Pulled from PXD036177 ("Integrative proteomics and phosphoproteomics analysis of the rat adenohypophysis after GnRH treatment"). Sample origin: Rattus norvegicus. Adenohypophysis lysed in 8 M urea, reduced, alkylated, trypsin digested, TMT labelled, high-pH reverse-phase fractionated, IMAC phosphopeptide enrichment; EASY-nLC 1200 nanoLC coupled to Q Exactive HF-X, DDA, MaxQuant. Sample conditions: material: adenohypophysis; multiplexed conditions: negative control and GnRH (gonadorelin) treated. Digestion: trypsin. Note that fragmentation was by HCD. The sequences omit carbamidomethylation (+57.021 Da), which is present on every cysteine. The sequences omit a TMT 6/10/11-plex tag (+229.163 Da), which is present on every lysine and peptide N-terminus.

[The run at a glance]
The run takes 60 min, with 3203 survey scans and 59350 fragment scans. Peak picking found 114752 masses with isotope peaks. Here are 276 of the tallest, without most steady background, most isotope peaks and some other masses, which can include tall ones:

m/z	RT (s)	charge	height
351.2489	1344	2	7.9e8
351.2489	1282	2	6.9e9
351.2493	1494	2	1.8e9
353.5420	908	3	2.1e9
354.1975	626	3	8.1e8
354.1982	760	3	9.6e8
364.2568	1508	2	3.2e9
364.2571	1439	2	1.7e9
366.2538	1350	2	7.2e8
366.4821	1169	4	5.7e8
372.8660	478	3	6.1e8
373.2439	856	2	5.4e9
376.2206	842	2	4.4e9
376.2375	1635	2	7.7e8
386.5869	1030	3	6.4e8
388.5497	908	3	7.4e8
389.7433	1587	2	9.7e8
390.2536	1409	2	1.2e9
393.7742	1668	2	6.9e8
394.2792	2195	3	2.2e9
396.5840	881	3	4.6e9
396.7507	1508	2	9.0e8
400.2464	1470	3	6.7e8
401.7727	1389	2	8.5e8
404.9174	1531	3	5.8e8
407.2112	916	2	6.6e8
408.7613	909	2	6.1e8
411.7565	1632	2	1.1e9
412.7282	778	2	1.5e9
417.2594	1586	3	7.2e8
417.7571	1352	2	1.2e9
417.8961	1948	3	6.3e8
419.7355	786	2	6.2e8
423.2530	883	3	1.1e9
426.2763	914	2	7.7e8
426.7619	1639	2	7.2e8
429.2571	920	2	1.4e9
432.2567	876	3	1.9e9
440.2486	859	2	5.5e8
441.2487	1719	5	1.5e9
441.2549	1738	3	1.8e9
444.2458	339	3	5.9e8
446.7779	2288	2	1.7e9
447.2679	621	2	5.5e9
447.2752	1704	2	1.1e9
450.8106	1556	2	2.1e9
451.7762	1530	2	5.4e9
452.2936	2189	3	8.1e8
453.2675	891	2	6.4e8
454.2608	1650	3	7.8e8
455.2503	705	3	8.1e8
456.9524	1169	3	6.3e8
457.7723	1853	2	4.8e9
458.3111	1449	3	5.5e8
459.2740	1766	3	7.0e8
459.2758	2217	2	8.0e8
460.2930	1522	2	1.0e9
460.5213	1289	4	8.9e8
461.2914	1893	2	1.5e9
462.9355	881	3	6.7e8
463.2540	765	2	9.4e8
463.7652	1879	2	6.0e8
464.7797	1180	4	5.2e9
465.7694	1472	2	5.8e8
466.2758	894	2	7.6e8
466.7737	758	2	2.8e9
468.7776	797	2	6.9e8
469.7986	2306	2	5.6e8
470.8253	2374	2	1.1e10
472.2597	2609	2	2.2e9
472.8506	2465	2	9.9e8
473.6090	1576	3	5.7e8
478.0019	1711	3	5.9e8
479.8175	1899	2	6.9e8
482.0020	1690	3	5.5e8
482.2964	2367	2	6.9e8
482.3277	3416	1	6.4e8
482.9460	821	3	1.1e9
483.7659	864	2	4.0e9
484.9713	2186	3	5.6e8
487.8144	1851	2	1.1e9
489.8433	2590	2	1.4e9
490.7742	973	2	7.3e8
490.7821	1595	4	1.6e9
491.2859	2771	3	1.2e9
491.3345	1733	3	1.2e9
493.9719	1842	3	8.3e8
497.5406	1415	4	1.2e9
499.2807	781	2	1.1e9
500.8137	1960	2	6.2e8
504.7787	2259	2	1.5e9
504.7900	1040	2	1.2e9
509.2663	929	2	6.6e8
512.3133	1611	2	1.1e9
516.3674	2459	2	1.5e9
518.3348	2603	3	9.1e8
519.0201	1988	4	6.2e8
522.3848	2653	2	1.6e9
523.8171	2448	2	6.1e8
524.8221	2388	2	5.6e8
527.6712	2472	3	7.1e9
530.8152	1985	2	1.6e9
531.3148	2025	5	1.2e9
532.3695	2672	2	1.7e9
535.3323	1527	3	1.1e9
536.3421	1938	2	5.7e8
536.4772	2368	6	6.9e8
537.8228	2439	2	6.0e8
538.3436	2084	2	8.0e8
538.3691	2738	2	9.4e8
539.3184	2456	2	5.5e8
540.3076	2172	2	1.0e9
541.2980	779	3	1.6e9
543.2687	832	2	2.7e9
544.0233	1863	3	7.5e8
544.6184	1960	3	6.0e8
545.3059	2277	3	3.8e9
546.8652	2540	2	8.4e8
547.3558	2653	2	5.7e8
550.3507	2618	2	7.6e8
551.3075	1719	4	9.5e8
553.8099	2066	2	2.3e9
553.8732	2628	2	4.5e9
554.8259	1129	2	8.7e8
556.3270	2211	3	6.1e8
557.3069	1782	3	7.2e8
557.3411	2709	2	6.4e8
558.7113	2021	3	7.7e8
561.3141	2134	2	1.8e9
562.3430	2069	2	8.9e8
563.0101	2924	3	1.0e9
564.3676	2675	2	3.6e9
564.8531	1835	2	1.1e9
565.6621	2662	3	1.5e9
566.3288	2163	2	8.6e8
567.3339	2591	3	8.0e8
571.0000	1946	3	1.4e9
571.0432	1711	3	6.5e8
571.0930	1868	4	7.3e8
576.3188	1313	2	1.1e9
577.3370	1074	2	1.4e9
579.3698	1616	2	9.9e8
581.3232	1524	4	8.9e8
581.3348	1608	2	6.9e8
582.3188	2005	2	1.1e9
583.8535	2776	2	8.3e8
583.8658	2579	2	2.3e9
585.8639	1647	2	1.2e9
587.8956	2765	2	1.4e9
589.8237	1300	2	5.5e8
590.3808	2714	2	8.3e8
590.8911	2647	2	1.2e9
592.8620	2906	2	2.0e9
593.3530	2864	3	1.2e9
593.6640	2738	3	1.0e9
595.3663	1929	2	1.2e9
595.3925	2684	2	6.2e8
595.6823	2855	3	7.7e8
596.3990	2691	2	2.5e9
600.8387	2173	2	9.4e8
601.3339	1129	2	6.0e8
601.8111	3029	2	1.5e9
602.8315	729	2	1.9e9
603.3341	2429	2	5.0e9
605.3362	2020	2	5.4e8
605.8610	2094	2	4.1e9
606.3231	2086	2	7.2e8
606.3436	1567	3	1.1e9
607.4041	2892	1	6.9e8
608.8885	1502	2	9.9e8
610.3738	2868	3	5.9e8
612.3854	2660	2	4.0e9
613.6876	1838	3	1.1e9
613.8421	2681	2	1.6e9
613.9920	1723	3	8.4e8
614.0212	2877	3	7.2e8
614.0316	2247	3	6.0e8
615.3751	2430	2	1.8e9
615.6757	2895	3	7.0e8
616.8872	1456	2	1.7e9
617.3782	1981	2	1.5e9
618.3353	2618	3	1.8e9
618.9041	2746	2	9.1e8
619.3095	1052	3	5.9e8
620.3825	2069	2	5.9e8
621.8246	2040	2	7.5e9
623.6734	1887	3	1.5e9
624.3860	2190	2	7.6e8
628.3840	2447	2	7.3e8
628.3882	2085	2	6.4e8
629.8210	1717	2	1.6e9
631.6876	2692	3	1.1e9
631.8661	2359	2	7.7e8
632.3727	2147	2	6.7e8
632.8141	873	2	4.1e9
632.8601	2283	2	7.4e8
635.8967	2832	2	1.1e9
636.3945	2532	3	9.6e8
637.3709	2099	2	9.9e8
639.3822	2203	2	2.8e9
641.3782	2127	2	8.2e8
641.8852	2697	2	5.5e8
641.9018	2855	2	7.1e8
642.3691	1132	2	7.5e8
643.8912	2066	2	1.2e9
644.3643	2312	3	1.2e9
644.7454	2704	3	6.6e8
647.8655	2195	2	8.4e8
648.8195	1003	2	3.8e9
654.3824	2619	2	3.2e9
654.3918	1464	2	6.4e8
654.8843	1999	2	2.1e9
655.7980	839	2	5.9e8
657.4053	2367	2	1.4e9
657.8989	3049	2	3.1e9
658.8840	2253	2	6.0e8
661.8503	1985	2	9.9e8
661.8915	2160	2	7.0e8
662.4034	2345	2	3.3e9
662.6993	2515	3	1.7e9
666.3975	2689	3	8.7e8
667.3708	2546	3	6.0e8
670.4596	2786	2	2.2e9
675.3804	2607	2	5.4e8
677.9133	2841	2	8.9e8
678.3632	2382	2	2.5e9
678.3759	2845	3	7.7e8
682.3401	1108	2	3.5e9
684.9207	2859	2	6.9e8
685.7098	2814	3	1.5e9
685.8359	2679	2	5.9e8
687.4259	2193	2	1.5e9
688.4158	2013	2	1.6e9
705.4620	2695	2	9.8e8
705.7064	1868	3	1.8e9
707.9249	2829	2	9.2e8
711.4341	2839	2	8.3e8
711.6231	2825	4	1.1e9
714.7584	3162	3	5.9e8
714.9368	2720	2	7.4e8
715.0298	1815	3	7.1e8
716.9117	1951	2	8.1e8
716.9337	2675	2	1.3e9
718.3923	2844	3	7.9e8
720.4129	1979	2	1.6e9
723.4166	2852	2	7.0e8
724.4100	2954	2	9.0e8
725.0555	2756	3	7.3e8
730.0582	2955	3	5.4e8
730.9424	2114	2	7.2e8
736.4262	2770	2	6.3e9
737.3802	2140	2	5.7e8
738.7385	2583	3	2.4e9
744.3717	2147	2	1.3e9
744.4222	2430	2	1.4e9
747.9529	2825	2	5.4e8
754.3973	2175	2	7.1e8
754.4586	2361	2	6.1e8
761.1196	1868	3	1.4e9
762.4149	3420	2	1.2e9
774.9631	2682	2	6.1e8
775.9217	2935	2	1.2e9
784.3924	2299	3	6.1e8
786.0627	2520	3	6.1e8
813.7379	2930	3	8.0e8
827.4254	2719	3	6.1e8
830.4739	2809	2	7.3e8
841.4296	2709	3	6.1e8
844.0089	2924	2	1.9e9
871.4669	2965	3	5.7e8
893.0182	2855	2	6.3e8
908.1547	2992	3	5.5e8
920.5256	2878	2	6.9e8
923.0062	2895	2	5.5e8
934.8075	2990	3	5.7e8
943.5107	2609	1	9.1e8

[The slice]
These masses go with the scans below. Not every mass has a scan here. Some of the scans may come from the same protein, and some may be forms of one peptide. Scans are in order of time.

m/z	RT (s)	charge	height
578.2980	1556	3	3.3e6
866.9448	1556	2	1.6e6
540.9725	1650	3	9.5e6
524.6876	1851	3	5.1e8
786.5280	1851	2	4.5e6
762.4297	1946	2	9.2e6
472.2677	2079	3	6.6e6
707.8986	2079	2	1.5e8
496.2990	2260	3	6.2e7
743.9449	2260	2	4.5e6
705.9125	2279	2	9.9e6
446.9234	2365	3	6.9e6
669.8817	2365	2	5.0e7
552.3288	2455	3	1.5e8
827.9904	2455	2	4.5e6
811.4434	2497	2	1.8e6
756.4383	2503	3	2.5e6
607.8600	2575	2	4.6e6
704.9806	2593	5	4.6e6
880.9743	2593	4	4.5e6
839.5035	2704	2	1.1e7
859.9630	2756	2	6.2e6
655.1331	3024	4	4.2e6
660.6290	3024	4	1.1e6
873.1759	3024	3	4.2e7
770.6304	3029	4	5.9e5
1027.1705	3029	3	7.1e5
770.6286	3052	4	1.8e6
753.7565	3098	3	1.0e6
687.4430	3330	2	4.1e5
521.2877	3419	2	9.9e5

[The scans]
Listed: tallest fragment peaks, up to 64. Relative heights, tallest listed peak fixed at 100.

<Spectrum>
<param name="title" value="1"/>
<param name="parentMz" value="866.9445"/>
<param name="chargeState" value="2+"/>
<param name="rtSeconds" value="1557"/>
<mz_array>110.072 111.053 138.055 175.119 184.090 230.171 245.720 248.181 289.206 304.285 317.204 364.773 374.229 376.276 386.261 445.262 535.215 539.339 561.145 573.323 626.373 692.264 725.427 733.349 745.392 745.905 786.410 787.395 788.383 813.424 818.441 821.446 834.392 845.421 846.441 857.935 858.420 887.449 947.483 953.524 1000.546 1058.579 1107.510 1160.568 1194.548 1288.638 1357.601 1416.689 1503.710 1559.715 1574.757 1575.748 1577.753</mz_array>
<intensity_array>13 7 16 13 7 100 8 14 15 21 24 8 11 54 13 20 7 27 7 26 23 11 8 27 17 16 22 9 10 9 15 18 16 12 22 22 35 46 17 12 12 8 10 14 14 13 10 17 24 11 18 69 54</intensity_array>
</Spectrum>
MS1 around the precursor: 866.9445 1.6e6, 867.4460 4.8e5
Top hit: SGAQCITCSYK
Confidence: 99%
From: FACT complex subunit SSRP1 (Ssrp1, Q04931)
Peak labels:
m/z 376.276: y1 +K
m/z 539.339: y2 +Y
m/z 626.373: y3 +S
m/z 786.410: y4 +C
m/z 887.449: y5 +T
m/z 1000.546: y6 +I
m/z 1160.568: y7 +C
m/z 1288.638: y8 +Q
m/z 1416.689: y10 +GA
m/z 317.204: b1 +S
m/z 374.229: b2 +G
m/z 445.262: b3 +A
m/z 573.323: b4 +Q
m/z 733.349: b5 +C
m/z 846.441: b6 +I
m/z 947.483: b7 +T
m/z 1107.510: b8 +C
m/z 1194.548: b9 +S
m/z 1357.601: b10 +Y
m/z 289.206: a1
m/z 818.441: a6
m/z 857.935: precursor-18(2+)
m/z 858.420: precursor-17(2+)
m/z 230.171: cleaved tag

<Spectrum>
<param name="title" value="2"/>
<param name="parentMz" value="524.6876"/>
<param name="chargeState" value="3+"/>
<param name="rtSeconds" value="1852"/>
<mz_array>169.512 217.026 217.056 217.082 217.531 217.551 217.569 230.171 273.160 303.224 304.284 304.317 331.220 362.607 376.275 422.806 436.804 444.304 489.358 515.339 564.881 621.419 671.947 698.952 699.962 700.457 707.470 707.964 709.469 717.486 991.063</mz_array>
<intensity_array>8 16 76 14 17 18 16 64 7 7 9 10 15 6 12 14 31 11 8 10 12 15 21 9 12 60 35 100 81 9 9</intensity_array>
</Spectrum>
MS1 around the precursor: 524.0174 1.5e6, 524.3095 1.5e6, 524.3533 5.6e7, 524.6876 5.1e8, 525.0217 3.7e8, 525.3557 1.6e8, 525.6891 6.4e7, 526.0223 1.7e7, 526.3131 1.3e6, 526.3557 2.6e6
Top hit: TLAKPNLK
Confidence: 99%
From: Trifunctional enzyme subunit beta, mitochondrial (Hadhb, Q60587)
Peak labels:
m/z 376.275: y1 +K
m/z 489.358: y2 +L
m/z 700.457: y4 +PN
m/z 564.881: y6(2+) +AK
m/z 621.419: y7(2+) +L
m/z 331.220: b1 +T
m/z 444.304: b2 +L
m/z 515.339: b3 +A
m/z 436.804: b4(2+) +K
m/z 303.224: a1
m/z 230.171: cleaved tag

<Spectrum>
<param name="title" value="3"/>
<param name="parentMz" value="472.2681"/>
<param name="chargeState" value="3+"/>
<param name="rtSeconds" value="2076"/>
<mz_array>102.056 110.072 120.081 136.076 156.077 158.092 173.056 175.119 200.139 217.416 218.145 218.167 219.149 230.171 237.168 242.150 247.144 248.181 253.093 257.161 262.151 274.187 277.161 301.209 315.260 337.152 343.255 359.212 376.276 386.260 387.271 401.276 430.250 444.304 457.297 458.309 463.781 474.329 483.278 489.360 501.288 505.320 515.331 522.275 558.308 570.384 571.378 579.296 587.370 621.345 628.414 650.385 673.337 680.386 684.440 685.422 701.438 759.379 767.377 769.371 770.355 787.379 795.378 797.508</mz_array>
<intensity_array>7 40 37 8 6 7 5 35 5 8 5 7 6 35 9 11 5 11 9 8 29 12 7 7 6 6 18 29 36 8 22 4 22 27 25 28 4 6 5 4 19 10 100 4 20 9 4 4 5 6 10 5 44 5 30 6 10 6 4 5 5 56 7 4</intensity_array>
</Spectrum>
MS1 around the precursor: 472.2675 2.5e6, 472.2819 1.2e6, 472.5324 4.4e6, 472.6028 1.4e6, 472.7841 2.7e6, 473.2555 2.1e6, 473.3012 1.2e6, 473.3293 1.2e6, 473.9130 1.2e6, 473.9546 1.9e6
Top hit: AEAGDNLGALVR
Confidence: 99%
From: Elongation factor Tu, mitochondrial (Tufm, P85834)
Peak labels:
m/z 175.119: y1 +R
m/z 274.187: y2 +V
m/z 387.271: y3 +L
m/z 458.309: y4 +A
m/z 515.331: y5 +G
m/z 628.414: y6 +L
m/z 301.209: b1 +A
m/z 430.250: b2 +E
m/z 501.288: b3 +A
m/z 558.308: b4 +G
m/z 673.337: b5 +D
m/z 787.379: b6 +N
m/z 158.092: y1-17
m/z 257.161: y2-17
m/z 483.278: b3-18
m/z 769.371: b6-18
m/z 770.355: b6-17
m/z 173.056: internal GD
m/z 242.150: internal LGA
m/z 102.056: imm. E
m/z 230.171: cleaved tag

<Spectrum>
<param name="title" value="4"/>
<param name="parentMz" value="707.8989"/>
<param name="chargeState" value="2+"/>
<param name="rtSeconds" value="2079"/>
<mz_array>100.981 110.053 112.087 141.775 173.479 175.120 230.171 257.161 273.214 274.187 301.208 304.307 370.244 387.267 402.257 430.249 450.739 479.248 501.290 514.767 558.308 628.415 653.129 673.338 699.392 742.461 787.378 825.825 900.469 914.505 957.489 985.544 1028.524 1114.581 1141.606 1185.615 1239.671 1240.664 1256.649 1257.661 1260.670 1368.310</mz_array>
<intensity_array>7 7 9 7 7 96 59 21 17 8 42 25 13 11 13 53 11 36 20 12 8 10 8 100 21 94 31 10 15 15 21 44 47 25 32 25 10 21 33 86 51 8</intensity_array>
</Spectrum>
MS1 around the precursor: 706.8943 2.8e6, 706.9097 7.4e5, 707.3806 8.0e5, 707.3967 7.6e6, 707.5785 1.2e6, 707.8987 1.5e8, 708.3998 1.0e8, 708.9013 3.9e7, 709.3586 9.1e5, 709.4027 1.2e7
Same neutral mass as scan 3, in a different charge state and at about the same time. Recurring here: scan 3's b3, b4, b5, b6, y1, y2, y3 and y6.
Top hit: AEAGDNLGALVR
Confidence: 99%
From: Elongation factor Tu, mitochondrial (Tufm, P85834)
Peak labels:
m/z 175.120: y1 +R
m/z 274.187: y2 +V
m/z 387.267: y3 +L
m/z 628.415: y6 +LGA
m/z 742.461: y7 +N
m/z 914.505: y9 +GD
m/z 985.544: y10 +A
m/z 1114.581: y11 +E
m/z 301.208: b1 +A
m/z 430.249: b2 +E
m/z 501.290: b3 +A
m/z 558.308: b4 +G
m/z 673.338: b5 +D
m/z 787.378: b6 +N
m/z 900.469: b7 +L
m/z 957.489: b8 +G
m/z 1028.524: b9 +A
m/z 1141.606: b10 +L
m/z 1240.664: b11 +V
m/z 257.161: y2-17
m/z 370.244: y3-17
m/z 273.214: a1
m/z 402.257: a2
m/z 699.392: precursor-17(2+)
m/z 112.087: imm. R-17
m/z 230.171: cleaved tag

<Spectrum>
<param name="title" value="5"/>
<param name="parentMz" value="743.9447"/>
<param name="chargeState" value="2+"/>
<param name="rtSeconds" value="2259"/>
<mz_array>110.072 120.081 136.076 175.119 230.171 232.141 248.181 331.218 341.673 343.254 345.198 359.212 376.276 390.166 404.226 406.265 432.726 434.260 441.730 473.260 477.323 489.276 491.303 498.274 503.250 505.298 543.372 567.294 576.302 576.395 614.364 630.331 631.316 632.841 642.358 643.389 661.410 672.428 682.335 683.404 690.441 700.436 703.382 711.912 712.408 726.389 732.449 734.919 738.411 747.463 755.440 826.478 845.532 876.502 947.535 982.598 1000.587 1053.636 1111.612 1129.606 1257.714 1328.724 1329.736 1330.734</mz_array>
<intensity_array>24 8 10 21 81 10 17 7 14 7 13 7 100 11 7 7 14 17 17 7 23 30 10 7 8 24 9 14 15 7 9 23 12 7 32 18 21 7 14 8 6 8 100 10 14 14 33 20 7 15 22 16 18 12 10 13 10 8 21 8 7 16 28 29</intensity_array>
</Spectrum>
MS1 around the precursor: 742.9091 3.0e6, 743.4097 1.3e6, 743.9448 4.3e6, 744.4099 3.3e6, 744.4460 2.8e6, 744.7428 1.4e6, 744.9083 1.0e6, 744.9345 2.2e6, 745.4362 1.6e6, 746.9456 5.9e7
Top hit: GFAHLAGLDK
Confidence: 99%
From: NADH dehydrogenase [ubiquinone] iron-sulfur protein 2, mitochondrial (Ndufs2, Q641Y2)
Peak labels:
m/z 376.276: y1 +K
m/z 491.303: y2 +D
m/z 661.410: y4 +GL
m/z 732.449: y5 +A
m/z 845.532: y6 +L
m/z 982.598: y7 +H
m/z 1053.636: y8 +A
m/z 434.260: b2 +GF
m/z 505.298: b3 +A
m/z 642.358: b4 +H
m/z 755.440: b5 +L
m/z 826.478: b6 +A
m/z 1111.612: b9 +GLD
m/z 406.265: a2
m/z 614.364: a4
m/z 110.072: imm. H
m/z 120.081: imm. F
m/z 230.171: cleaved tag

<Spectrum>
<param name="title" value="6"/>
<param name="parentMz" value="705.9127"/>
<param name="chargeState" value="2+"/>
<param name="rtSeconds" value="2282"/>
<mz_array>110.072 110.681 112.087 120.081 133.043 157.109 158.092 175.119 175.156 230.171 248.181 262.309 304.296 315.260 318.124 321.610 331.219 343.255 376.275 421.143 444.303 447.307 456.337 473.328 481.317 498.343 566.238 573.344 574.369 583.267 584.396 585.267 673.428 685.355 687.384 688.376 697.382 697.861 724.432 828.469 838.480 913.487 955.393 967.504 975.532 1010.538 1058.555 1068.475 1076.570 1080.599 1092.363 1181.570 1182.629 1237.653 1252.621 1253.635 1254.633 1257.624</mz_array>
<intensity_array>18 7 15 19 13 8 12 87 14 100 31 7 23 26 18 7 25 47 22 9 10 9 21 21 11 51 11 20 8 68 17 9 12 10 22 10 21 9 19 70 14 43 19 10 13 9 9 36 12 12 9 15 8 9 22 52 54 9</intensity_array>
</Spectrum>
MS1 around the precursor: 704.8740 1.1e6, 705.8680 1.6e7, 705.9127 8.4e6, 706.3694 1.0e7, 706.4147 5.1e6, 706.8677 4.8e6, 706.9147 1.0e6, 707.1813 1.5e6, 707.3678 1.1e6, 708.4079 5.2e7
Top hit: TLENPEPLLR
Confidence: 99%
From: TRPM8 channel-associated factor 1 (Tcaf1, D3Z8A4)
Peak labels:
m/z 175.119: y1 +R
m/z 498.343: y4 +PLL
m/z 724.432: y6 +PE
m/z 838.480: y7 +N
m/z 1080.599: y9 +LE
m/z 331.219: b1 +T
m/z 444.303: b2 +L
m/z 573.344: b3 +E
m/z 687.384: b4 +N
m/z 913.487: b6 +PE
m/z 1010.538: b7 +P
m/z 157.109: y1-18
m/z 158.092: y1-17
m/z 481.317: y4-17
m/z 112.087: imm. R-17
m/z 230.171: cleaved tag
Probable co-eluting peptide: ILQEDFTCR (2+, m/z 705.87): b2 456.337, y4 583.267, b3 584.396, b5 828.469, y7 955.393, b6 975.532, y8 1068.475

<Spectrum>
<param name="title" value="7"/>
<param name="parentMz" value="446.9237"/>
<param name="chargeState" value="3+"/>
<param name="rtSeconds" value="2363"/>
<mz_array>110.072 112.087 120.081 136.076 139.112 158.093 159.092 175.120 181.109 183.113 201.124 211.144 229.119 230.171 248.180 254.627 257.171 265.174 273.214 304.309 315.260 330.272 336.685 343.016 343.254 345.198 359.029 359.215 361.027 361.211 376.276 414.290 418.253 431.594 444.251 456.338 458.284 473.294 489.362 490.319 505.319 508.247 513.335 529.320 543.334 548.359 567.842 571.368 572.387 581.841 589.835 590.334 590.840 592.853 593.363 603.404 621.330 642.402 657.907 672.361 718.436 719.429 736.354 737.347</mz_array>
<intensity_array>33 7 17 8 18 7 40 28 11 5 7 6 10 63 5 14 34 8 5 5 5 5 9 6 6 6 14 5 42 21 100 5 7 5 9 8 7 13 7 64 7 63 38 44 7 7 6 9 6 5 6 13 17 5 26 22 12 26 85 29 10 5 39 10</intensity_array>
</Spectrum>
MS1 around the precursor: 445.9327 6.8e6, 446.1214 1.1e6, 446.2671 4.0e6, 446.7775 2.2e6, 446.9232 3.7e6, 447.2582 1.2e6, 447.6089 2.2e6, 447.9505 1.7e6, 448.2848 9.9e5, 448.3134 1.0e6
Top hit: MM[Oxidation]LDLNK
Confidence: 99%
From: Trifunctional enzyme subunit beta, mitochondrial (Hadhb, Q60587)
Peak labels:
m/z 376.276: y1 +K
m/z 490.319: y2 +N
m/z 603.404: y3 +L
m/z 718.436: y4 +D
m/z 361.211: b1 +M
m/z 508.247: b2 +M[Oxidation]
m/z 621.330: b3 +L
m/z 736.354: b4 +D
m/z 473.294: y2-17
m/z 444.251: b2-64
m/z 672.361: b4-64
m/z 230.171: cleaved tag

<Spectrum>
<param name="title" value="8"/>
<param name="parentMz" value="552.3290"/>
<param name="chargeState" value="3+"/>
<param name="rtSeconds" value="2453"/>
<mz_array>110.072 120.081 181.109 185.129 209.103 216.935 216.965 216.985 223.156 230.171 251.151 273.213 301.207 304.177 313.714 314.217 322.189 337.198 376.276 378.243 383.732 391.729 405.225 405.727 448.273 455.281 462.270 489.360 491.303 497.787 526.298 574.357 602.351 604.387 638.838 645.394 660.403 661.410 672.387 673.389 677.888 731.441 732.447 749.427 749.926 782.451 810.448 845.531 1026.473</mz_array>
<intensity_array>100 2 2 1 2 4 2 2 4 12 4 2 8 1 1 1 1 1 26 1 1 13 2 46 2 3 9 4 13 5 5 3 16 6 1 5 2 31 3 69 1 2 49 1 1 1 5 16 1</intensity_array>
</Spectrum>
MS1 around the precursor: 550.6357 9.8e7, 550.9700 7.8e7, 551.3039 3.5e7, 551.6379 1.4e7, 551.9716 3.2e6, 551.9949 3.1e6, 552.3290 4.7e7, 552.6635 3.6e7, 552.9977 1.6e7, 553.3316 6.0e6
Relative to scan 5, the neutral mass is about 168.09 Da heavier. Shared peaks include scan 5's y1, y2, y4, y5 and y6. Shifted by that mass: that scan's b2 to 602.351 (b4 here), b3 to 673.389 (b5 here), b4 to 810.448 (b6 here).
Top hit: APGFAHLAGLDK
Confidence: 99%
From: NADH dehydrogenase [ubiquinone] iron-sulfur protein 2, mitochondrial (Ndufs2, Q641Y2)
Peak labels:
m/z 376.276: y1 +K
m/z 491.303: y2 +D
m/z 604.387: y3 +L
m/z 661.410: y4 +G
m/z 732.447: y5 +A
m/z 845.531: y6 +L
m/z 677.888: y11(2+)
m/z 301.207: b1 +A
m/z 455.281: b3 +PG
m/z 602.351: b4 +F
m/z 673.389: b5 +A
m/z 810.448: b6 +H
m/z 405.727: b6(2+)
m/z 462.270: b7(2+) +L
m/z 497.787: b8(2+) +A
m/z 526.298: b9(2+) +G
m/z 273.213: a1
m/z 574.357: a4
m/z 645.394: a5
m/z 782.451: a6
m/z 181.109: internal AH-28
m/z 185.129: internal LA
m/z 209.103: internal AH
m/z 223.156: internal HL-28
m/z 251.151: internal HL
m/z 322.189: internal AHL
m/z 110.072: imm. H
m/z 120.081: imm. F
m/z 230.171: cleaved tag

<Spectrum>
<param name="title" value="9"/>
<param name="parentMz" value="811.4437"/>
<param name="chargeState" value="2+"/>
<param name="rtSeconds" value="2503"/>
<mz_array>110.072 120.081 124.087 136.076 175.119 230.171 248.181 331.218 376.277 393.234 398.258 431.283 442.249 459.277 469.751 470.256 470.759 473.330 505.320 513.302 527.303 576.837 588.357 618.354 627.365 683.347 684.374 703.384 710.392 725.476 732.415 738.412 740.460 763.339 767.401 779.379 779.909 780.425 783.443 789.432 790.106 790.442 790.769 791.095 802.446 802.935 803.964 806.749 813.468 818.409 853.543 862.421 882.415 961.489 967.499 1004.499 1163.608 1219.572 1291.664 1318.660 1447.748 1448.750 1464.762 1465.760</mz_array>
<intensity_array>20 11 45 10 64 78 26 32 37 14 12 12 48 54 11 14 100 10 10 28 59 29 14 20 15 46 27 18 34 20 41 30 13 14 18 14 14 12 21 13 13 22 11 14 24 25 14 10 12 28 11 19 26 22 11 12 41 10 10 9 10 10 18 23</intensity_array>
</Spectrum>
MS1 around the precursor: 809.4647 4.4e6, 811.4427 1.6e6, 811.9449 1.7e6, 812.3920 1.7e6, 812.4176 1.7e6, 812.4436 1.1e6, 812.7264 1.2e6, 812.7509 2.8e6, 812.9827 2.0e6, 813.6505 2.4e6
Top hit: TQPALLSTFSGDR
Confidence: 99%
From: Phosphatidylinositol-glycan-specific phospholipase D (Gpld1, A6KLE5)
Peak labels:
m/z 175.119: y1 +R
m/z 1163.608: y11
m/z 1291.664: y12 +Q
m/z 331.218: b1 +T
m/z 459.277: b2 +Q
m/z 627.365: b4 +PA
m/z 740.460: b5 +L
m/z 853.543: b6 +L
m/z 1447.748: b12
m/z 442.249: b2-17
m/z 431.283: a2
m/z 802.446: precursor-18(2+)
m/z 802.935: precursor-17(2+)
m/z 120.081: imm. F
m/z 230.171: cleaved tag
m/z 1448.750: b12 13C

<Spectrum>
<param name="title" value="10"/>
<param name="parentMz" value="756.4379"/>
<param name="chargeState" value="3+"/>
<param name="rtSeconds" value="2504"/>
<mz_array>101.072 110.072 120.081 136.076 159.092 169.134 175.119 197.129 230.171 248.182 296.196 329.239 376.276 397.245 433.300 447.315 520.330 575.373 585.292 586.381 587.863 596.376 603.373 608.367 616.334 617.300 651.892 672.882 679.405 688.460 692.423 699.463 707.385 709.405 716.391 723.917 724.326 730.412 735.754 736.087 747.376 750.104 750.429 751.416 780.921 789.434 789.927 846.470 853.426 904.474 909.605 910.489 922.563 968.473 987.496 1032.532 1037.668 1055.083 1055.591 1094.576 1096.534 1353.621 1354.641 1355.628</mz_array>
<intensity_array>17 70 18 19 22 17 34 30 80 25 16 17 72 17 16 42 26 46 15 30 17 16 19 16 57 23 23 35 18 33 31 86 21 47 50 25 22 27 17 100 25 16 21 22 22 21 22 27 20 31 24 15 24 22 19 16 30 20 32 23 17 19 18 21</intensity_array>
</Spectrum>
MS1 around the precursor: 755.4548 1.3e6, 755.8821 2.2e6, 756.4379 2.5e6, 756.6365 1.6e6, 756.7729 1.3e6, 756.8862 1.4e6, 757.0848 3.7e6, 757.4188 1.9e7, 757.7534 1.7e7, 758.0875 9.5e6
Top hit: EKQEEELSFLQAK as its M+1 isotope
Confidence: 99%
From: Periplakin (Ppl, A6K4P2)
Peak labels:
m/z 376.276: y1 +K
m/z 447.315: y2 +A
m/z 575.373: y3 +Q
m/z 688.460: y4 +L
m/z 922.563: y6 +SF
m/z 616.334: b6(2+)
m/z 672.882: b7(2+) +L
m/z 716.391: b8(2+) +S
m/z 789.927: b9(2+) +F
m/z 846.470: b10(2+) +L
m/z 910.489: b11(2+) +Q
m/z 707.385: b8-18(2+)
m/z 780.921: b9-18(2+)
m/z 750.104: precursor-18(3+)
m/z 750.429: precursor-17(3+)
m/z 101.072: imm. Q
m/z 120.081: imm. F
m/z 230.171: cleaved tag

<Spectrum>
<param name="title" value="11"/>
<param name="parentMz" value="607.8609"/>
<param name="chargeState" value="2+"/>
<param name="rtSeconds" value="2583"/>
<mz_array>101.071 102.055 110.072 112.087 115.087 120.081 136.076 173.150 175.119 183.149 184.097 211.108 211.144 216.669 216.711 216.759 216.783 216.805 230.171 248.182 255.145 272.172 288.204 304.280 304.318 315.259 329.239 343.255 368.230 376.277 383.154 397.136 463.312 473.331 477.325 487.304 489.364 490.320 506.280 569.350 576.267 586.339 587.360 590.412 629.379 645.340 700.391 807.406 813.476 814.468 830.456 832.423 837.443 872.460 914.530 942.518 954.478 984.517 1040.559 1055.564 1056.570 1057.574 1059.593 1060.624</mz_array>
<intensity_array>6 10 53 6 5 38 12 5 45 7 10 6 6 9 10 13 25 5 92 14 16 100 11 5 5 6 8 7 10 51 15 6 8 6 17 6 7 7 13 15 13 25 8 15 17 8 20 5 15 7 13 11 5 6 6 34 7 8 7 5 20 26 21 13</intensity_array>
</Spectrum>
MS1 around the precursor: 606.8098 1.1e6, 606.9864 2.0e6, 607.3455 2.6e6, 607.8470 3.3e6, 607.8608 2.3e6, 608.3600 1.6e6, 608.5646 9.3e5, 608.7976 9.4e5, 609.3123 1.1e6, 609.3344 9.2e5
Top hit: LGGEPFPLR
Confidence: 70%
From: TRPM8 channel-associated factor 1 (Tcaf1, D3Z8A4), if the peptide is right
Peak labels:
m/z 175.119: y1 +R
m/z 288.204: y2 +L
m/z 629.379: y5 +PFP
m/z 872.460: y8 +GGE
m/z 343.255: b1 +L
m/z 586.339: b4 +GGE
m/z 830.456: b6 +PF
m/z 368.230: y3-17
m/z 315.259: a1
m/z 102.055: imm. E
m/z 112.087: imm. R-17
m/z 120.081: imm. F
m/z 230.171: cleaved tag

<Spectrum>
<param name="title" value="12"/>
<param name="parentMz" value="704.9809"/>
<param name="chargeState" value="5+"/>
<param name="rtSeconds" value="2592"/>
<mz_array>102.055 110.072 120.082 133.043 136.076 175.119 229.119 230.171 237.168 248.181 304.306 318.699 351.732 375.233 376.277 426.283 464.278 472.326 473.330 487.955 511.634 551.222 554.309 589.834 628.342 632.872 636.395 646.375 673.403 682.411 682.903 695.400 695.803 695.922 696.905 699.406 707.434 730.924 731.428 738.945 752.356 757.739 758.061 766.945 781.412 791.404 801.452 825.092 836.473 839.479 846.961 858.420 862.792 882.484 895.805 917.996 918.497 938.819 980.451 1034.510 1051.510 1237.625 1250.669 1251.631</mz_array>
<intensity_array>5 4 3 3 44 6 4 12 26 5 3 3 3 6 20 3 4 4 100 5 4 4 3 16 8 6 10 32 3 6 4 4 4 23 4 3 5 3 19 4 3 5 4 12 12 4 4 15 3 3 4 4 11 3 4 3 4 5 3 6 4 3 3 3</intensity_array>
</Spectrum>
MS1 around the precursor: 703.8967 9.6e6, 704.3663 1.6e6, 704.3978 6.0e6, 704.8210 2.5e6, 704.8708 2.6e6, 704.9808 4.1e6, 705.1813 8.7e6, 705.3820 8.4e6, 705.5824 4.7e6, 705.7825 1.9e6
Top hit: KDGGQYALVAACAAGGQGHAMIVEAYPK
Confidence: 99%
From: Trifunctional enzyme subunit beta, mitochondrial (Hadhb, Q60587)
Peak labels:
m/z 376.277: y1 +K
m/z 473.330: y2 +P
m/z 237.168: y2(2+)
m/z 636.395: y3 +Y
m/z 318.699: y3(2+)
m/z 707.434: y4 +A
m/z 836.473: y5 +E
m/z 351.732: b2(2+) +KD
m/z 554.309: b6(2+)
m/z 589.834: b7(2+) +A
m/z 646.375: b8(2+) +L
m/z 731.428: b10(2+) +VA
m/z 766.945: b11(2+) +A
m/z 846.961: b12(2+) +C
m/z 882.484: b13(2+) +A
m/z 917.996: b14(2+) +A
m/z 757.739: b19(3+)
m/z 781.412: b20(3+) +A
m/z 825.092: b21(3+) +M
m/z 862.792: b22(3+) +I
m/z 895.805: b23(3+) +V
m/z 938.819: b24(3+) +E
m/z 229.119: internal VE
m/z 102.055: imm. E
m/z 110.072: imm. H
m/z 133.043: imm. C(cam)
m/z 136.076: imm. Y
m/z 230.171: cleaved tag
m/z 918.497: b14(2+) 13C

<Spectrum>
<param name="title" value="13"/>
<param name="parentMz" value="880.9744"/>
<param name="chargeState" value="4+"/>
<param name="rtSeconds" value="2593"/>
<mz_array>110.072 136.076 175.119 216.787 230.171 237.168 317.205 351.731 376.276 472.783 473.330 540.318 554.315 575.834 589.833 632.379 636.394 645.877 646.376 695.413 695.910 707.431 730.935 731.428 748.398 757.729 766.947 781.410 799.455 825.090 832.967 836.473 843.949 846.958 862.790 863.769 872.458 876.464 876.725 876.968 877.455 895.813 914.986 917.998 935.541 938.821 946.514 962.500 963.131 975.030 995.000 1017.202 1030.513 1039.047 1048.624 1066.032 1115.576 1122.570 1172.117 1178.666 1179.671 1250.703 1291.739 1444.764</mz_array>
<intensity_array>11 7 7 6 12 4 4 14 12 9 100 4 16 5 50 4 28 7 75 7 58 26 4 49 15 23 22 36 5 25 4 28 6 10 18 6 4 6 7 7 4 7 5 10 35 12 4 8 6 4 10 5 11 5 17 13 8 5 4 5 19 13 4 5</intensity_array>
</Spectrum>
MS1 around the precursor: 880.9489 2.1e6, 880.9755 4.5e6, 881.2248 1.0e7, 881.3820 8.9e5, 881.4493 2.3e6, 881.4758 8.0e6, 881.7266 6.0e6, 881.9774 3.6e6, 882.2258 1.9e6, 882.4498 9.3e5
The same neutral mass as scan 12, at another charge and at about the same time. The peaks in common include that scan's b23(3+), b24(3+), y1, y2, y2(2+), y3, y4 and y5.
Top hit: KDGGQYALVAACAAGGQGHAMIVEAYPK
Confidence: 99%
From: Trifunctional enzyme subunit beta, mitochondrial (Hadhb, Q60587)
Peak labels:
m/z 376.276: y1 +K
m/z 473.330: y2 +P
m/z 237.168: y2(2+)
m/z 636.394: y3 +Y
m/z 707.431: y4 +A
m/z 836.473: y5 +E
m/z 935.541: y6 +V
m/z 1048.624: y7 +I
m/z 1179.671: y8 +M
m/z 1250.703: y9 +A
m/z 843.949: y14(2+)
m/z 914.986: y16(2+) +AA
m/z 995.000: y17(2+) +C
m/z 1030.513: y18(2+) +A
m/z 1066.032: y19(2+) +A
m/z 1115.576: y20(2+) +V
m/z 1172.117: y21(2+) +L
m/z 351.731: b2(2+) +KD
m/z 472.783: b5(2+) +GGQ
m/z 554.315: b6(2+) +Y
m/z 1178.666: b7 +A
m/z 589.833: b7(2+)
m/z 1291.739: b8 +L
m/z 646.376: b8(2+)
m/z 695.910: b9(2+) +V
m/z 731.428: b10(2+) +A
m/z 766.947: b11(2+) +A
m/z 846.958: b12(2+) +C
m/z 917.998: b14(2+) +AA
m/z 946.514: b15(2+) +G
m/z 975.030: b16(2+) +G
m/z 1039.047: b17(2+) +Q
m/z 757.729: b19(3+) +GH
m/z 781.410: b20(3+) +A
m/z 825.090: b21(3+) +M
m/z 862.790: b22(3+) +I
m/z 895.813: b23(3+) +V
m/z 938.821: b24(3+) +E
m/z 962.500: b25(3+) +A
m/z 876.464: precursor-18(4+)
m/z 876.725: precursor-17(4+)
m/z 110.072: imm. H
m/z 136.076: imm. Y
m/z 230.171: cleaved tag

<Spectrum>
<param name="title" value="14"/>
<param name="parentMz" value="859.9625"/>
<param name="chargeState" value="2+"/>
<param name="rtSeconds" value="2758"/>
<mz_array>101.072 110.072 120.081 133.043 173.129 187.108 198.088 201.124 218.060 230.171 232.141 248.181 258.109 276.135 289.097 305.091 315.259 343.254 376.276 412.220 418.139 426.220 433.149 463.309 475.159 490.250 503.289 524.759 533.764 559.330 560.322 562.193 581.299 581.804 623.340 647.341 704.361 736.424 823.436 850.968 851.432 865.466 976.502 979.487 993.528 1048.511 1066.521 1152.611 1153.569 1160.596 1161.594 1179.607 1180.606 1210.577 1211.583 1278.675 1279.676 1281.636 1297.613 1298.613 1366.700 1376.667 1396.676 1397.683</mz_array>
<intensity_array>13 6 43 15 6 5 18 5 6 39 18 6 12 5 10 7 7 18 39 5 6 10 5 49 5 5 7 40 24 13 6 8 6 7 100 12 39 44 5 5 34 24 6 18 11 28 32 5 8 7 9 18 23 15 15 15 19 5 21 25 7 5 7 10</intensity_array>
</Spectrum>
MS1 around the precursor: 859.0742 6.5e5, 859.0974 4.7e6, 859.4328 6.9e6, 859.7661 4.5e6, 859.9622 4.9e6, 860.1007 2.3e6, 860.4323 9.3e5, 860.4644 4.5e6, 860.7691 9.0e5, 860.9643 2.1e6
Top hit: ITDVTSGLLGGEDGR
Confidence: 60%
From: Phosphatidylinositol-glycan-specific phospholipase D (Gpld1, A6KLE5), if the peptide is right
Peak labels:
m/z 232.141: y2 +GR
m/z 1160.596: y12
m/z 1376.667: y14 +TD
m/z 343.254: b1 +I
m/z 559.330: b3 +TD
m/z 315.259: a1
m/z 230.171: cleaved tag
m/z 1161.594: y12 13C
Probable co-eluting peptide: LCGSGFQSIVSGCQEICSK (3+, m/z 859.10): y1 376.276, y2 463.309, b2 503.289, y3 623.340, b4 647.341, b5 704.361, y4 736.424, b6 851.432, y5 865.466, b7 979.487, y6 993.528, b8 1066.521, b9 1179.607, y8 1210.577, b10 1278.675, y9 1297.613, y10 1396.676

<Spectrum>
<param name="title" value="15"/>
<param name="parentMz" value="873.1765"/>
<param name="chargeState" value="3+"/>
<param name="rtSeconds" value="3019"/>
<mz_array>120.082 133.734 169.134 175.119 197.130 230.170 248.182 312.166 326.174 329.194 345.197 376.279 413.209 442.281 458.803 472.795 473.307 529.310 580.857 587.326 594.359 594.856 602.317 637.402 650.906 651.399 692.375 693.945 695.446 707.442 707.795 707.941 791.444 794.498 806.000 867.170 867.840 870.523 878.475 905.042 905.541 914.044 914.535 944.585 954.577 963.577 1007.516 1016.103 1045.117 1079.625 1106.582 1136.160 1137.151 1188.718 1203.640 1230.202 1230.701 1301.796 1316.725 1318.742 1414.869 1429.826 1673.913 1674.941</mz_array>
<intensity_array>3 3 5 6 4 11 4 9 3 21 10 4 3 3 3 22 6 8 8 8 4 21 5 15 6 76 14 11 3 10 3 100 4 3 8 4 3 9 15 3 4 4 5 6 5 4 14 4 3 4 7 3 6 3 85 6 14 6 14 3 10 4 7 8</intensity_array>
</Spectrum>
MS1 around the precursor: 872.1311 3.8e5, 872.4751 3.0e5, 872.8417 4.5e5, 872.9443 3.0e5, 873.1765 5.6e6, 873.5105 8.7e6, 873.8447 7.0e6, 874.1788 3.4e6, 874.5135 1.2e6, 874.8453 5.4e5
Top hit: DLEKPFLLPVESVYSIPGR
Confidence: 99%
From: Elongation factor Tu, mitochondrial (Tufm, P85834)
Peak labels:
m/z 175.119: y1 +R
m/z 329.194: y3 +PG
m/z 442.281: y4 +I
m/z 529.310: y5 +S
m/z 692.375: y6 +Y
m/z 791.444: y7 +V
m/z 878.475: y8 +S
m/z 1007.516: y9 +E
m/z 1106.582: y10 +V
m/z 1203.640: y11 +P
m/z 602.317: y11(2+)
m/z 1316.725: y12 +L
m/z 1673.913: y15 +PFL
m/z 1016.103: y16(2+) +K
m/z 1137.151: y18(2+) +LE
m/z 345.197: b1 +D
m/z 587.326: b3 +LE
m/z 944.585: b4 +K
m/z 472.795: b4(2+)
m/z 1188.718: b6 +PF
m/z 594.856: b6(2+)
m/z 1301.796: b7 +L
m/z 651.399: b7(2+)
m/z 1414.869: b8 +L
m/z 707.941: b8(2+)
m/z 806.000: b10(2+) +PV
m/z 870.523: b11(2+) +E
m/z 914.044: b12(2+) +S
m/z 963.577: b13(2+) +V
m/z 1045.117: b14(2+) +Y
m/z 312.166: y3-17
m/z 905.042: b12-18(2+)
m/z 954.577: b13-18(2+)
m/z 1079.625: b15-18(2+)
m/z 1136.160: b16-18(2+)
m/z 867.170: precursor-18(3+)
m/z 169.134: internal PV-28
m/z 197.130: internal PV
m/z 326.174: internal PVE
m/z 120.082: imm. F
m/z 230.170: cleaved tag
m/z 905.541: b12-18(2+) 13C

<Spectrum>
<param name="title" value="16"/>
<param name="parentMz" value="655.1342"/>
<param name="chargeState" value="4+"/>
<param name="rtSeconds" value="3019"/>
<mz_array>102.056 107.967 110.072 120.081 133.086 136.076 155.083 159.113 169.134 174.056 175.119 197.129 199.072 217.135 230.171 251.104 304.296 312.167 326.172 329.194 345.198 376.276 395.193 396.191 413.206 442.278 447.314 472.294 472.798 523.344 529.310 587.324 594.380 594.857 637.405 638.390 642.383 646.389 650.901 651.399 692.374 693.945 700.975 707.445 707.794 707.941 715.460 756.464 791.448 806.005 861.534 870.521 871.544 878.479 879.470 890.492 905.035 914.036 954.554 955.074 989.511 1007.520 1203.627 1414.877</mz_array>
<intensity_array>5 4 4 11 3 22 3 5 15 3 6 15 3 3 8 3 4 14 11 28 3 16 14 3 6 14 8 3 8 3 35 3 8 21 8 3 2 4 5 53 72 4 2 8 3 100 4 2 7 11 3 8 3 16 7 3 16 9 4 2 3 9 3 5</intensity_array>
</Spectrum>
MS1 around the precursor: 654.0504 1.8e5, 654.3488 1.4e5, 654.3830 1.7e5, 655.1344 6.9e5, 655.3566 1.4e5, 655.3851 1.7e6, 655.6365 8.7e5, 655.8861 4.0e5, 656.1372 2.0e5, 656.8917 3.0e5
The same neutral mass as scan 15, at another charge and at about the same time. The peaks in common include scan 15's y3, y4, y5, y6, y7, y8, y9 and y11.
Top hit: DLEKPFLLPVESVYSIPGR
Confidence: 99%
From: Elongation factor Tu, mitochondrial (Tufm, P85834)
Peak labels:
m/z 175.119: y1 +R
m/z 329.194: y3 +PG
m/z 442.278: y4 +I
m/z 529.310: y5 +S
m/z 692.374: y6 +Y
m/z 791.448: y7 +V
m/z 878.479: y8 +S
m/z 1007.520: y9 +E
m/z 1203.627: y11 +PV
m/z 345.198: b1 +D
m/z 587.324: b3 +LE
m/z 472.798: b4(2+) +K
m/z 594.857: b6(2+) +PF
m/z 651.399: b7(2+) +L
m/z 1414.877: b8 +L
m/z 707.941: b8(2+)
m/z 756.464: b9(2+) +P
m/z 806.005: b10(2+) +V
m/z 870.521: b11(2+) +E
m/z 914.036: b12(2+) +S
m/z 312.167: y3-17
m/z 989.511: y9-18
m/z 905.035: b12-18(2+)
m/z 155.083: internal PG
m/z 169.134: internal PV-28
m/z 197.129: internal PV
m/z 251.104: internal YS
m/z 326.172: internal PVE
m/z 413.206: internal PVES
m/z 102.056: imm. E
m/z 120.081: imm. F
m/z 136.076: imm. Y
m/z 230.171: cleaved tag

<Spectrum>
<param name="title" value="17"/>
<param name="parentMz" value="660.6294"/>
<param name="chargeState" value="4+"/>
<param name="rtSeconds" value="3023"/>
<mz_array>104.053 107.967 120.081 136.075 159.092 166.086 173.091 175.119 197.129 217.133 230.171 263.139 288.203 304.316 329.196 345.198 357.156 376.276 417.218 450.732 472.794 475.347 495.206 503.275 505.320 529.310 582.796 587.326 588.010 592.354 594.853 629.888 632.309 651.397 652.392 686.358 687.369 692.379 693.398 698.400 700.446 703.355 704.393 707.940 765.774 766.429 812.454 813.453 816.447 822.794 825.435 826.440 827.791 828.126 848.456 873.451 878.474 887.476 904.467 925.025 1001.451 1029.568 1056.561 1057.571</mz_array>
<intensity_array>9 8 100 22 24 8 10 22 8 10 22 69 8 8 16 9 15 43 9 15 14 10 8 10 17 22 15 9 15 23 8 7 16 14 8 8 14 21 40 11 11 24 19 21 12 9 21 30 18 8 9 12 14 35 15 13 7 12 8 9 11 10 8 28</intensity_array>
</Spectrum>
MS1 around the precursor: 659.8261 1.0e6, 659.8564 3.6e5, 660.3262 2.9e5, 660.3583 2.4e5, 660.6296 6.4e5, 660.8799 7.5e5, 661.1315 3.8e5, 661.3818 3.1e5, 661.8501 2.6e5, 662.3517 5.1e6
Relative to scan 16, this peptide measures about 21.98 Da heavier. Shared peaks include that scan's b6(2+), b7(2+), b8(2+), y1, y3, y5, y6 and y8. Moved by the same mass, divided by the ion's charge: that scan's b12(2+) to 925.025.
Top hit: DLEKPFLLPVESVYSIPGR, carrying a sodium ion in place of a proton (+21.982 Da) at an undetermined site
Confidence: 90%
From: Elongation factor Tu, mitochondrial (Tufm, P85834)
Peak labels:
m/z 175.119: y1 +R
m/z 329.196: y3 +PG
m/z 529.310: y5 +SI
m/z 692.379: y6 +Y
m/z 878.474: y8 +SV
m/z 848.456: y15(2+)
m/z 765.774: y18(3+) +LEK
m/z 345.198: b1 +D
m/z 587.326: b3 +LE
m/z 472.794: b4(2+) +K
m/z 594.853: b6(2+) +PF
m/z 651.397: b7(2+) +L
m/z 707.940: b8(2+) +L
m/z 925.025: b12(2+)
m/z 120.081: imm. F
m/z 136.075: imm. Y
m/z 230.171: cleaved tag

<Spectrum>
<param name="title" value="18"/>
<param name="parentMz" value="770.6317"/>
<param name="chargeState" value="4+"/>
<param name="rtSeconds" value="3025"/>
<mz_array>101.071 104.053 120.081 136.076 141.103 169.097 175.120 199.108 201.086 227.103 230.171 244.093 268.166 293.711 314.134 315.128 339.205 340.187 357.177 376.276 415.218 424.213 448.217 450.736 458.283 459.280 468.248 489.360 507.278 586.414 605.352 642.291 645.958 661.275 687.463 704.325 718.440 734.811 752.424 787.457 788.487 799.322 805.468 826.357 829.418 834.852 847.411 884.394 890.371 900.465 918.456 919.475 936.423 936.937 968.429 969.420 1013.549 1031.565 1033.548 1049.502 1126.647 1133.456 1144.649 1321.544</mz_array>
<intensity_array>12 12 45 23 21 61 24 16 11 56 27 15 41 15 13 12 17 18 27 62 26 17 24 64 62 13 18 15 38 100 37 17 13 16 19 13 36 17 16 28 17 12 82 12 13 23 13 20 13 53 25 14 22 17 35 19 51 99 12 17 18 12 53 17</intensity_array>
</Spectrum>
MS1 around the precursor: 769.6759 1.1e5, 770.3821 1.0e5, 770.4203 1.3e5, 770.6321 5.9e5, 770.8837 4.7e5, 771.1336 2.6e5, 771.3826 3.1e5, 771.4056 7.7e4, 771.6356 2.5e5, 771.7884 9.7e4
Top hit: LN[Deamidated]FLSPELPAVAEFSTNETM[Oxidation]GHSADR
Confidence: 98%
From: Trifunctional enzyme subunit beta, mitochondrial (Hadhb, Q60587)
Peak labels:
m/z 175.120: y1 +R
m/z 448.217: y4 +SAD
m/z 642.291: y6 +GH
m/z 890.371: y8 +TM[Oxidation]
m/z 1133.456: y10 +NE
m/z 1321.544: y12 +ST
m/z 661.275: y12(2+)
m/z 734.811: y13(2+) +F
m/z 834.852: y15(2+) +AE
m/z 884.394: y16(2+) +V
m/z 968.429: y18(2+) +PA
m/z 645.958: y18(3+)
m/z 458.283: b2 +LN[Deamidated]
m/z 605.352: b3 +F
m/z 718.440: b4 +L
m/z 805.468: b5 +S
m/z 1031.565: b7 +PE
m/z 1144.649: b8 +L
m/z 787.457: b5-18
m/z 1013.549: b7-18
m/z 1126.647: b8-18
m/z 141.103: internal PA-28
m/z 169.097: internal PA
m/z 199.108: internal PE-28
m/z 201.086: internal AE
m/z 227.103: internal PE
m/z 244.093: internal NE
m/z 268.166: internal PAV
m/z 314.134: internal SPE
m/z 339.205: internal PAVA
m/z 340.187: internal PEL
m/z 468.248: internal PAVAE
m/z 104.053: imm. M
m/z 120.081: imm. F
m/z 230.171: cleaved tag

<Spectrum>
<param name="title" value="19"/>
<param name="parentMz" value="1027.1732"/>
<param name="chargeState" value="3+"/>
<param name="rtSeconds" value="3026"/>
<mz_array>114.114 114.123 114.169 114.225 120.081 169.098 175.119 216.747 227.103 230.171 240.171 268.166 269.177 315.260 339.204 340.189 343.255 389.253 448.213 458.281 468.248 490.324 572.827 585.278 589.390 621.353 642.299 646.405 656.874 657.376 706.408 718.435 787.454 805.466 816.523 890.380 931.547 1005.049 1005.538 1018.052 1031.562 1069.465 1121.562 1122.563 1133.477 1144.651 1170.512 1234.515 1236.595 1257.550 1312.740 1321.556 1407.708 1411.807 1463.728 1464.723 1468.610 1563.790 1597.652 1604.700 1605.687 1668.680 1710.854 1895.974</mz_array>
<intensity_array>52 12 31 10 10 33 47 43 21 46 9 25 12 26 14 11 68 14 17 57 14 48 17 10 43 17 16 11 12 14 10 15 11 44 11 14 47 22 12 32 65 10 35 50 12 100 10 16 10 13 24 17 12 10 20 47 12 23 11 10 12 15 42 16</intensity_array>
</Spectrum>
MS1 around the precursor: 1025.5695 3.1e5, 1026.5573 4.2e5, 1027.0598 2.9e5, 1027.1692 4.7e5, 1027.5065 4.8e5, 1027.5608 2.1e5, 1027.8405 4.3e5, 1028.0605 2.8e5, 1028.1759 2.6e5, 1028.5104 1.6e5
The same neutral mass as scan 18, at another charge and at about the same time. Recurring here: scan 18's b7, b8, y1, y4, y6, y8, y10 and y12.
Top hit: LN[Deamidated]FLSPELPAVAEFSTNETM[Oxidation]GHSADR
Confidence: 99%
From: Trifunctional enzyme subunit beta, mitochondrial (Hadhb, Q60587)
Peak labels:
m/z 175.119: y1 +R
m/z 448.213: y4 +SAD
m/z 585.278: y5 +H
m/z 642.299: y6 +G
m/z 890.380: y8 +TM[Oxidation]
m/z 1133.477: y10 +NE
m/z 1234.515: y11 +T
m/z 1321.556: y12 +S
m/z 1468.610: y13 +F
m/z 1597.652: y14 +E
m/z 1668.680: y15 +A
m/z 343.255: b1 +L
m/z 458.281: b2 +N[Deamidated]
m/z 718.435: b4 +FL
m/z 805.466: b5 +S
m/z 1031.562: b7 +PE
m/z 1144.651: b8 +L
m/z 1312.740: b10 +PA
m/z 1411.807: b11 +V
m/z 1069.465: y10-64
m/z 1170.512: y11-64
m/z 1257.550: y12-64
m/z 1604.700: y15-64
m/z 787.454: b5-18
m/z 315.260: a1
m/z 268.166: internal PAV
m/z 339.204: internal PAVA
m/z 340.189: internal PEL
m/z 468.248: internal PAVAE
m/z 120.081: imm. F
m/z 230.171: cleaved tag

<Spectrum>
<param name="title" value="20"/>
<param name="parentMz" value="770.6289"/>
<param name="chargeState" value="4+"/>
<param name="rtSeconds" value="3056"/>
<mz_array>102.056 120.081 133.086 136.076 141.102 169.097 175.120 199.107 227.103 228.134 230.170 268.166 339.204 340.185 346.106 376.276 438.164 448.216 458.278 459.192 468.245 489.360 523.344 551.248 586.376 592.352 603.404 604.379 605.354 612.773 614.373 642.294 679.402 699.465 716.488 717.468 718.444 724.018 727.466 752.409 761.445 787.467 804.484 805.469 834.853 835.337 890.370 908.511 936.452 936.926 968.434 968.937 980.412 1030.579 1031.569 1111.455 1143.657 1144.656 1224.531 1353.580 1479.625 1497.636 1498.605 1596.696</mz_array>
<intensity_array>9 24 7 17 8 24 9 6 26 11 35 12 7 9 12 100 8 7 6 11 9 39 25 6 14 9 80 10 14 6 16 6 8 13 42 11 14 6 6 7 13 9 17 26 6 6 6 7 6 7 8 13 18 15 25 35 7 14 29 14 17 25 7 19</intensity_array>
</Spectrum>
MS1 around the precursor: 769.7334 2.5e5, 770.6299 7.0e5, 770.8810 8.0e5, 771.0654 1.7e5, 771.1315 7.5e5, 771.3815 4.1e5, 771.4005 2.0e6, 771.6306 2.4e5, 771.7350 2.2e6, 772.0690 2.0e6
Same precursor as scan 18. The peaks in common include that scan's b7, b8, y1, y4, y6, y8, y15(2+) and y18(2+).
Top hit: LN[Deamidated]FLSPELPAVAEFSTNETM[Oxidation]GHSADR
Confidence: 90%
From: Trifunctional enzyme subunit beta, mitochondrial (Hadhb, Q60587)
Peak labels:
m/z 175.120: y1 +R
m/z 448.216: y4 +SAD
m/z 642.294: y6 +GH
m/z 890.370: y8 +TM[Oxidation]
m/z 834.853: y15(2+)
m/z 968.434: y18(2+) +PAV
m/z 458.278: b2 +LN[Deamidated]
m/z 605.354: b3 +F
m/z 718.444: b4 +L
m/z 805.469: b5 +S
m/z 1031.569: b7 +PE
m/z 1144.656: b8 +L
m/z 787.467: b5-18
m/z 102.056: imm. E
m/z 120.081: imm. F
m/z 230.170: cleaved tag
m/z 968.937: y18(2+) 13C

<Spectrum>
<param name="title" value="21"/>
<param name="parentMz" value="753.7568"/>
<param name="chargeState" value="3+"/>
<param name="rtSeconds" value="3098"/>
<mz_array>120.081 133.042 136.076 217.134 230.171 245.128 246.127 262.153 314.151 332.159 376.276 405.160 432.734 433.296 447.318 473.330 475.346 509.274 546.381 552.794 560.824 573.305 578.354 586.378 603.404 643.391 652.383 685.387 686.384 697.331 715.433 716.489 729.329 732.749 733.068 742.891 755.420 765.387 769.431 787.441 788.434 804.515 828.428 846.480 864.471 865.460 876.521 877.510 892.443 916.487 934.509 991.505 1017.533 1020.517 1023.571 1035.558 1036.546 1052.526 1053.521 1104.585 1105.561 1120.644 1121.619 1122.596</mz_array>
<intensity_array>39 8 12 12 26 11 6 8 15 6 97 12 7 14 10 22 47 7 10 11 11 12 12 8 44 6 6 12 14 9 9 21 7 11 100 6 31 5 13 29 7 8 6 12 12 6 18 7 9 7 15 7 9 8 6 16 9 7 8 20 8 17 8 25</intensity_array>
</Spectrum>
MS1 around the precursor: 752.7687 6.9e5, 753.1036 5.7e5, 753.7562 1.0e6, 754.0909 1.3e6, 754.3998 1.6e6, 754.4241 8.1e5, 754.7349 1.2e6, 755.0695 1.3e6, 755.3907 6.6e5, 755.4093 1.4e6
Top hit: not identified

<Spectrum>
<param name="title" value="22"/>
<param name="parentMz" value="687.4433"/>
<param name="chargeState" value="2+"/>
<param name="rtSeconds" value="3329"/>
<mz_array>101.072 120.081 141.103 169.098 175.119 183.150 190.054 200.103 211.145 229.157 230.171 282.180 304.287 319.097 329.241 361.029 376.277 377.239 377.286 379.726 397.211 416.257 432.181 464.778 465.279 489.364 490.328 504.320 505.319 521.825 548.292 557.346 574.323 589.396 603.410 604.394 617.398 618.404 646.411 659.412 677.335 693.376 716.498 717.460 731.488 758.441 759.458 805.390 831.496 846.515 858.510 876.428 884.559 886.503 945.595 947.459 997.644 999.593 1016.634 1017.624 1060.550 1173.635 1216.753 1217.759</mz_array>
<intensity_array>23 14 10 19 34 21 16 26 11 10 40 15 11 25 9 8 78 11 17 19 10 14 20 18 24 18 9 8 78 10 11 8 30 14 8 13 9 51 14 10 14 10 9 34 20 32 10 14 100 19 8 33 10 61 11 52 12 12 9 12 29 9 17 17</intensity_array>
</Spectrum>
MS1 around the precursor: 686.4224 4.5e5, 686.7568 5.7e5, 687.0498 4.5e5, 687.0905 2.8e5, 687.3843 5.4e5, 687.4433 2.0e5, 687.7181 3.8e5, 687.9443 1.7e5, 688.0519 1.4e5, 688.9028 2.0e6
Top hit: FILILEQIR
Confidence: 90%
From: Sterol O-acyltransferase 1 (Soat1, O70536)
Peak labels:
m/z 175.119: y1 +R
m/z 416.257: y3 +QI
m/z 884.559: y7
m/z 997.644: y8 +I
m/z 377.239: b1 +F
m/z 490.328: b2 +I
m/z 603.410: b3 +L
m/z 716.498: b4 +I
m/z 101.072: imm. Q
m/z 120.081: imm. F
m/z 230.171: cleaved tag
Probable co-eluting peptide: MVGGIAQIIAAQEEMLR (3+, m/z 687.05): y4 548.292, b4 574.323, y5 677.335, b6 758.441, y6 805.390, y7 876.428, b7 886.503, y8 947.459, b8 999.593, y9 1060.550, y10 1173.635

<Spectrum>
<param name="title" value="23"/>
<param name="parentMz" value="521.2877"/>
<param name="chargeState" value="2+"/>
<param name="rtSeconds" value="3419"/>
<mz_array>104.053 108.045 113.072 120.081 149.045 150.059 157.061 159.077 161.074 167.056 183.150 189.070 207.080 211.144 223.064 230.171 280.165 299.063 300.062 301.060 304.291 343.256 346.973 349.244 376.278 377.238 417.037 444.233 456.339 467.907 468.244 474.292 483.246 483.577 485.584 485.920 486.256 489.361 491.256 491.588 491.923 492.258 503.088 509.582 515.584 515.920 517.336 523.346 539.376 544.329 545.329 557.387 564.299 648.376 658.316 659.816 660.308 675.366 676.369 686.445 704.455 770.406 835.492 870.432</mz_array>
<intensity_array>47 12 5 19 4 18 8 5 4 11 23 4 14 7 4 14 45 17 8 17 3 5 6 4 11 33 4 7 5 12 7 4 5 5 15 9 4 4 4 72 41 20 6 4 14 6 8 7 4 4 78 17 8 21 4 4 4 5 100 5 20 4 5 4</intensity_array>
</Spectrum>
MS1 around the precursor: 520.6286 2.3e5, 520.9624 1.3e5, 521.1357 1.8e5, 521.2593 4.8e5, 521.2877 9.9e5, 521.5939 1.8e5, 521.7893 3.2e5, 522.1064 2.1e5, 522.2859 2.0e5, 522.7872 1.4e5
Top hit: LLTFMGM
Confidence: 85%
From: Eukaryotic translation initiation factor 3 subunit M (Eif3m, A6HNV6)
Peak labels:
m/z 150.059: y1 +M
m/z 207.080: y2 +G
m/z 343.256: b1 +L
m/z 456.339: b2 +L
m/z 557.387: b3 +T
m/z 704.455: b4 +F
m/z 835.492: b5 +M
m/z 189.070: y2-18
m/z 539.376: b3-18
m/z 686.445: b4-18
m/z 104.053: imm. M
m/z 120.081: imm. F
m/z 230.171: cleaved tag

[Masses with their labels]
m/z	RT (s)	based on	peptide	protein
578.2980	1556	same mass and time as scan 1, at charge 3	SGAQCITCSYK	Ssrp1
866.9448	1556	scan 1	SGAQCITCSYK	Ssrp1
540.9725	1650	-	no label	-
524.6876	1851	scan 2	TLAKPNLK	Hadhb
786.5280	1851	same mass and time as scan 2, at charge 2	TLAKPNLK	Hadhb
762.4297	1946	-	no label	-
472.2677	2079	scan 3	AEAGDNLGALVR	Tufm
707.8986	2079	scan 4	AEAGDNLGALVR	Tufm
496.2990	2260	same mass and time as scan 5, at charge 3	GFAHLAGLDK	Ndufs2
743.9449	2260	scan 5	GFAHLAGLDK	Ndufs2
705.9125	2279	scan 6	TLENPEPLLR	Tcaf1
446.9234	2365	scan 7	MM[Oxidation]LDLNK	Hadhb
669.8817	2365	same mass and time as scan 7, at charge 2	MM[Oxidation]LDLNK	Hadhb
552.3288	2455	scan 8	APGFAHLAGLDK	Ndufs2
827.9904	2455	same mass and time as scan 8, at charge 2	APGFAHLAGLDK	Ndufs2
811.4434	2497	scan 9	TQPALLSTFSGDR	Gpld1
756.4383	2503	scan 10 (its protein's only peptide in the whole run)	EKQEEELSFLQAK as its M+1 isotope	Ppl (rests on one peptide)
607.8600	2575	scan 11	LGGEPFPLR (uncertain)	Tcaf1, if the peptide is right
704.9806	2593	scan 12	KDGGQYALVAACAAGGQGHAMIVEAYPK	Hadhb
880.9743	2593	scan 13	KDGGQYALVAACAAGGQGHAMIVEAYPK	Hadhb
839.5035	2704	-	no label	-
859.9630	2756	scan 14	ITDVTSGLLGGEDGR (uncertain)	Gpld1, if the peptide is right
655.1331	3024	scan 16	DLEKPFLLPVESVYSIPGR	Tufm
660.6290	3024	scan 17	DLEKPFLLPVESVYSIPGR with a sodium ion in place of a proton (+21.982 Da); the site is not settled	Tufm
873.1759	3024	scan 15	DLEKPFLLPVESVYSIPGR	Tufm
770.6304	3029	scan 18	LN[Deamidated]FLSPELPAVAEFSTNETM[Oxidation]GHSADR	Hadhb
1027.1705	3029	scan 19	LN[Deamidated]FLSPELPAVAEFSTNETM[Oxidation]GHSADR	Hadhb
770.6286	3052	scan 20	LN[Deamidated]FLSPELPAVAEFSTNETM[Oxidation]GHSADR	Hadhb
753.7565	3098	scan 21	no label	-
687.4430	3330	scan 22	FILILEQIR	Soat1
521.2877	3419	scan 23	LLTFMGM	Eif3m

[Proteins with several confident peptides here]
- Scans 2, 7, 12, 13, 18, 19 and 20: 4 peptides of Trifunctional enzyme subunit beta, mitochondrial (Hadhb, Q60587). These scans cover residues 46-53, 183-189, 205-230 and 448-475 of its 475 residues.
- Scans 3, 4, 15, 16 and 17: 2 peptides of Elongation factor Tu, mitochondrial (Tufm, P85834). These scans cover residues 253-271 and 316-327 of its 452 residues.
- Scans 5 and 8: 2 peptides of NADH dehydrogenase [ubiquinone] iron-sulfur protein 2, mitochondrial (Ndufs2, Q641Y2). These scans cover residues 426-437 of its 463 residues.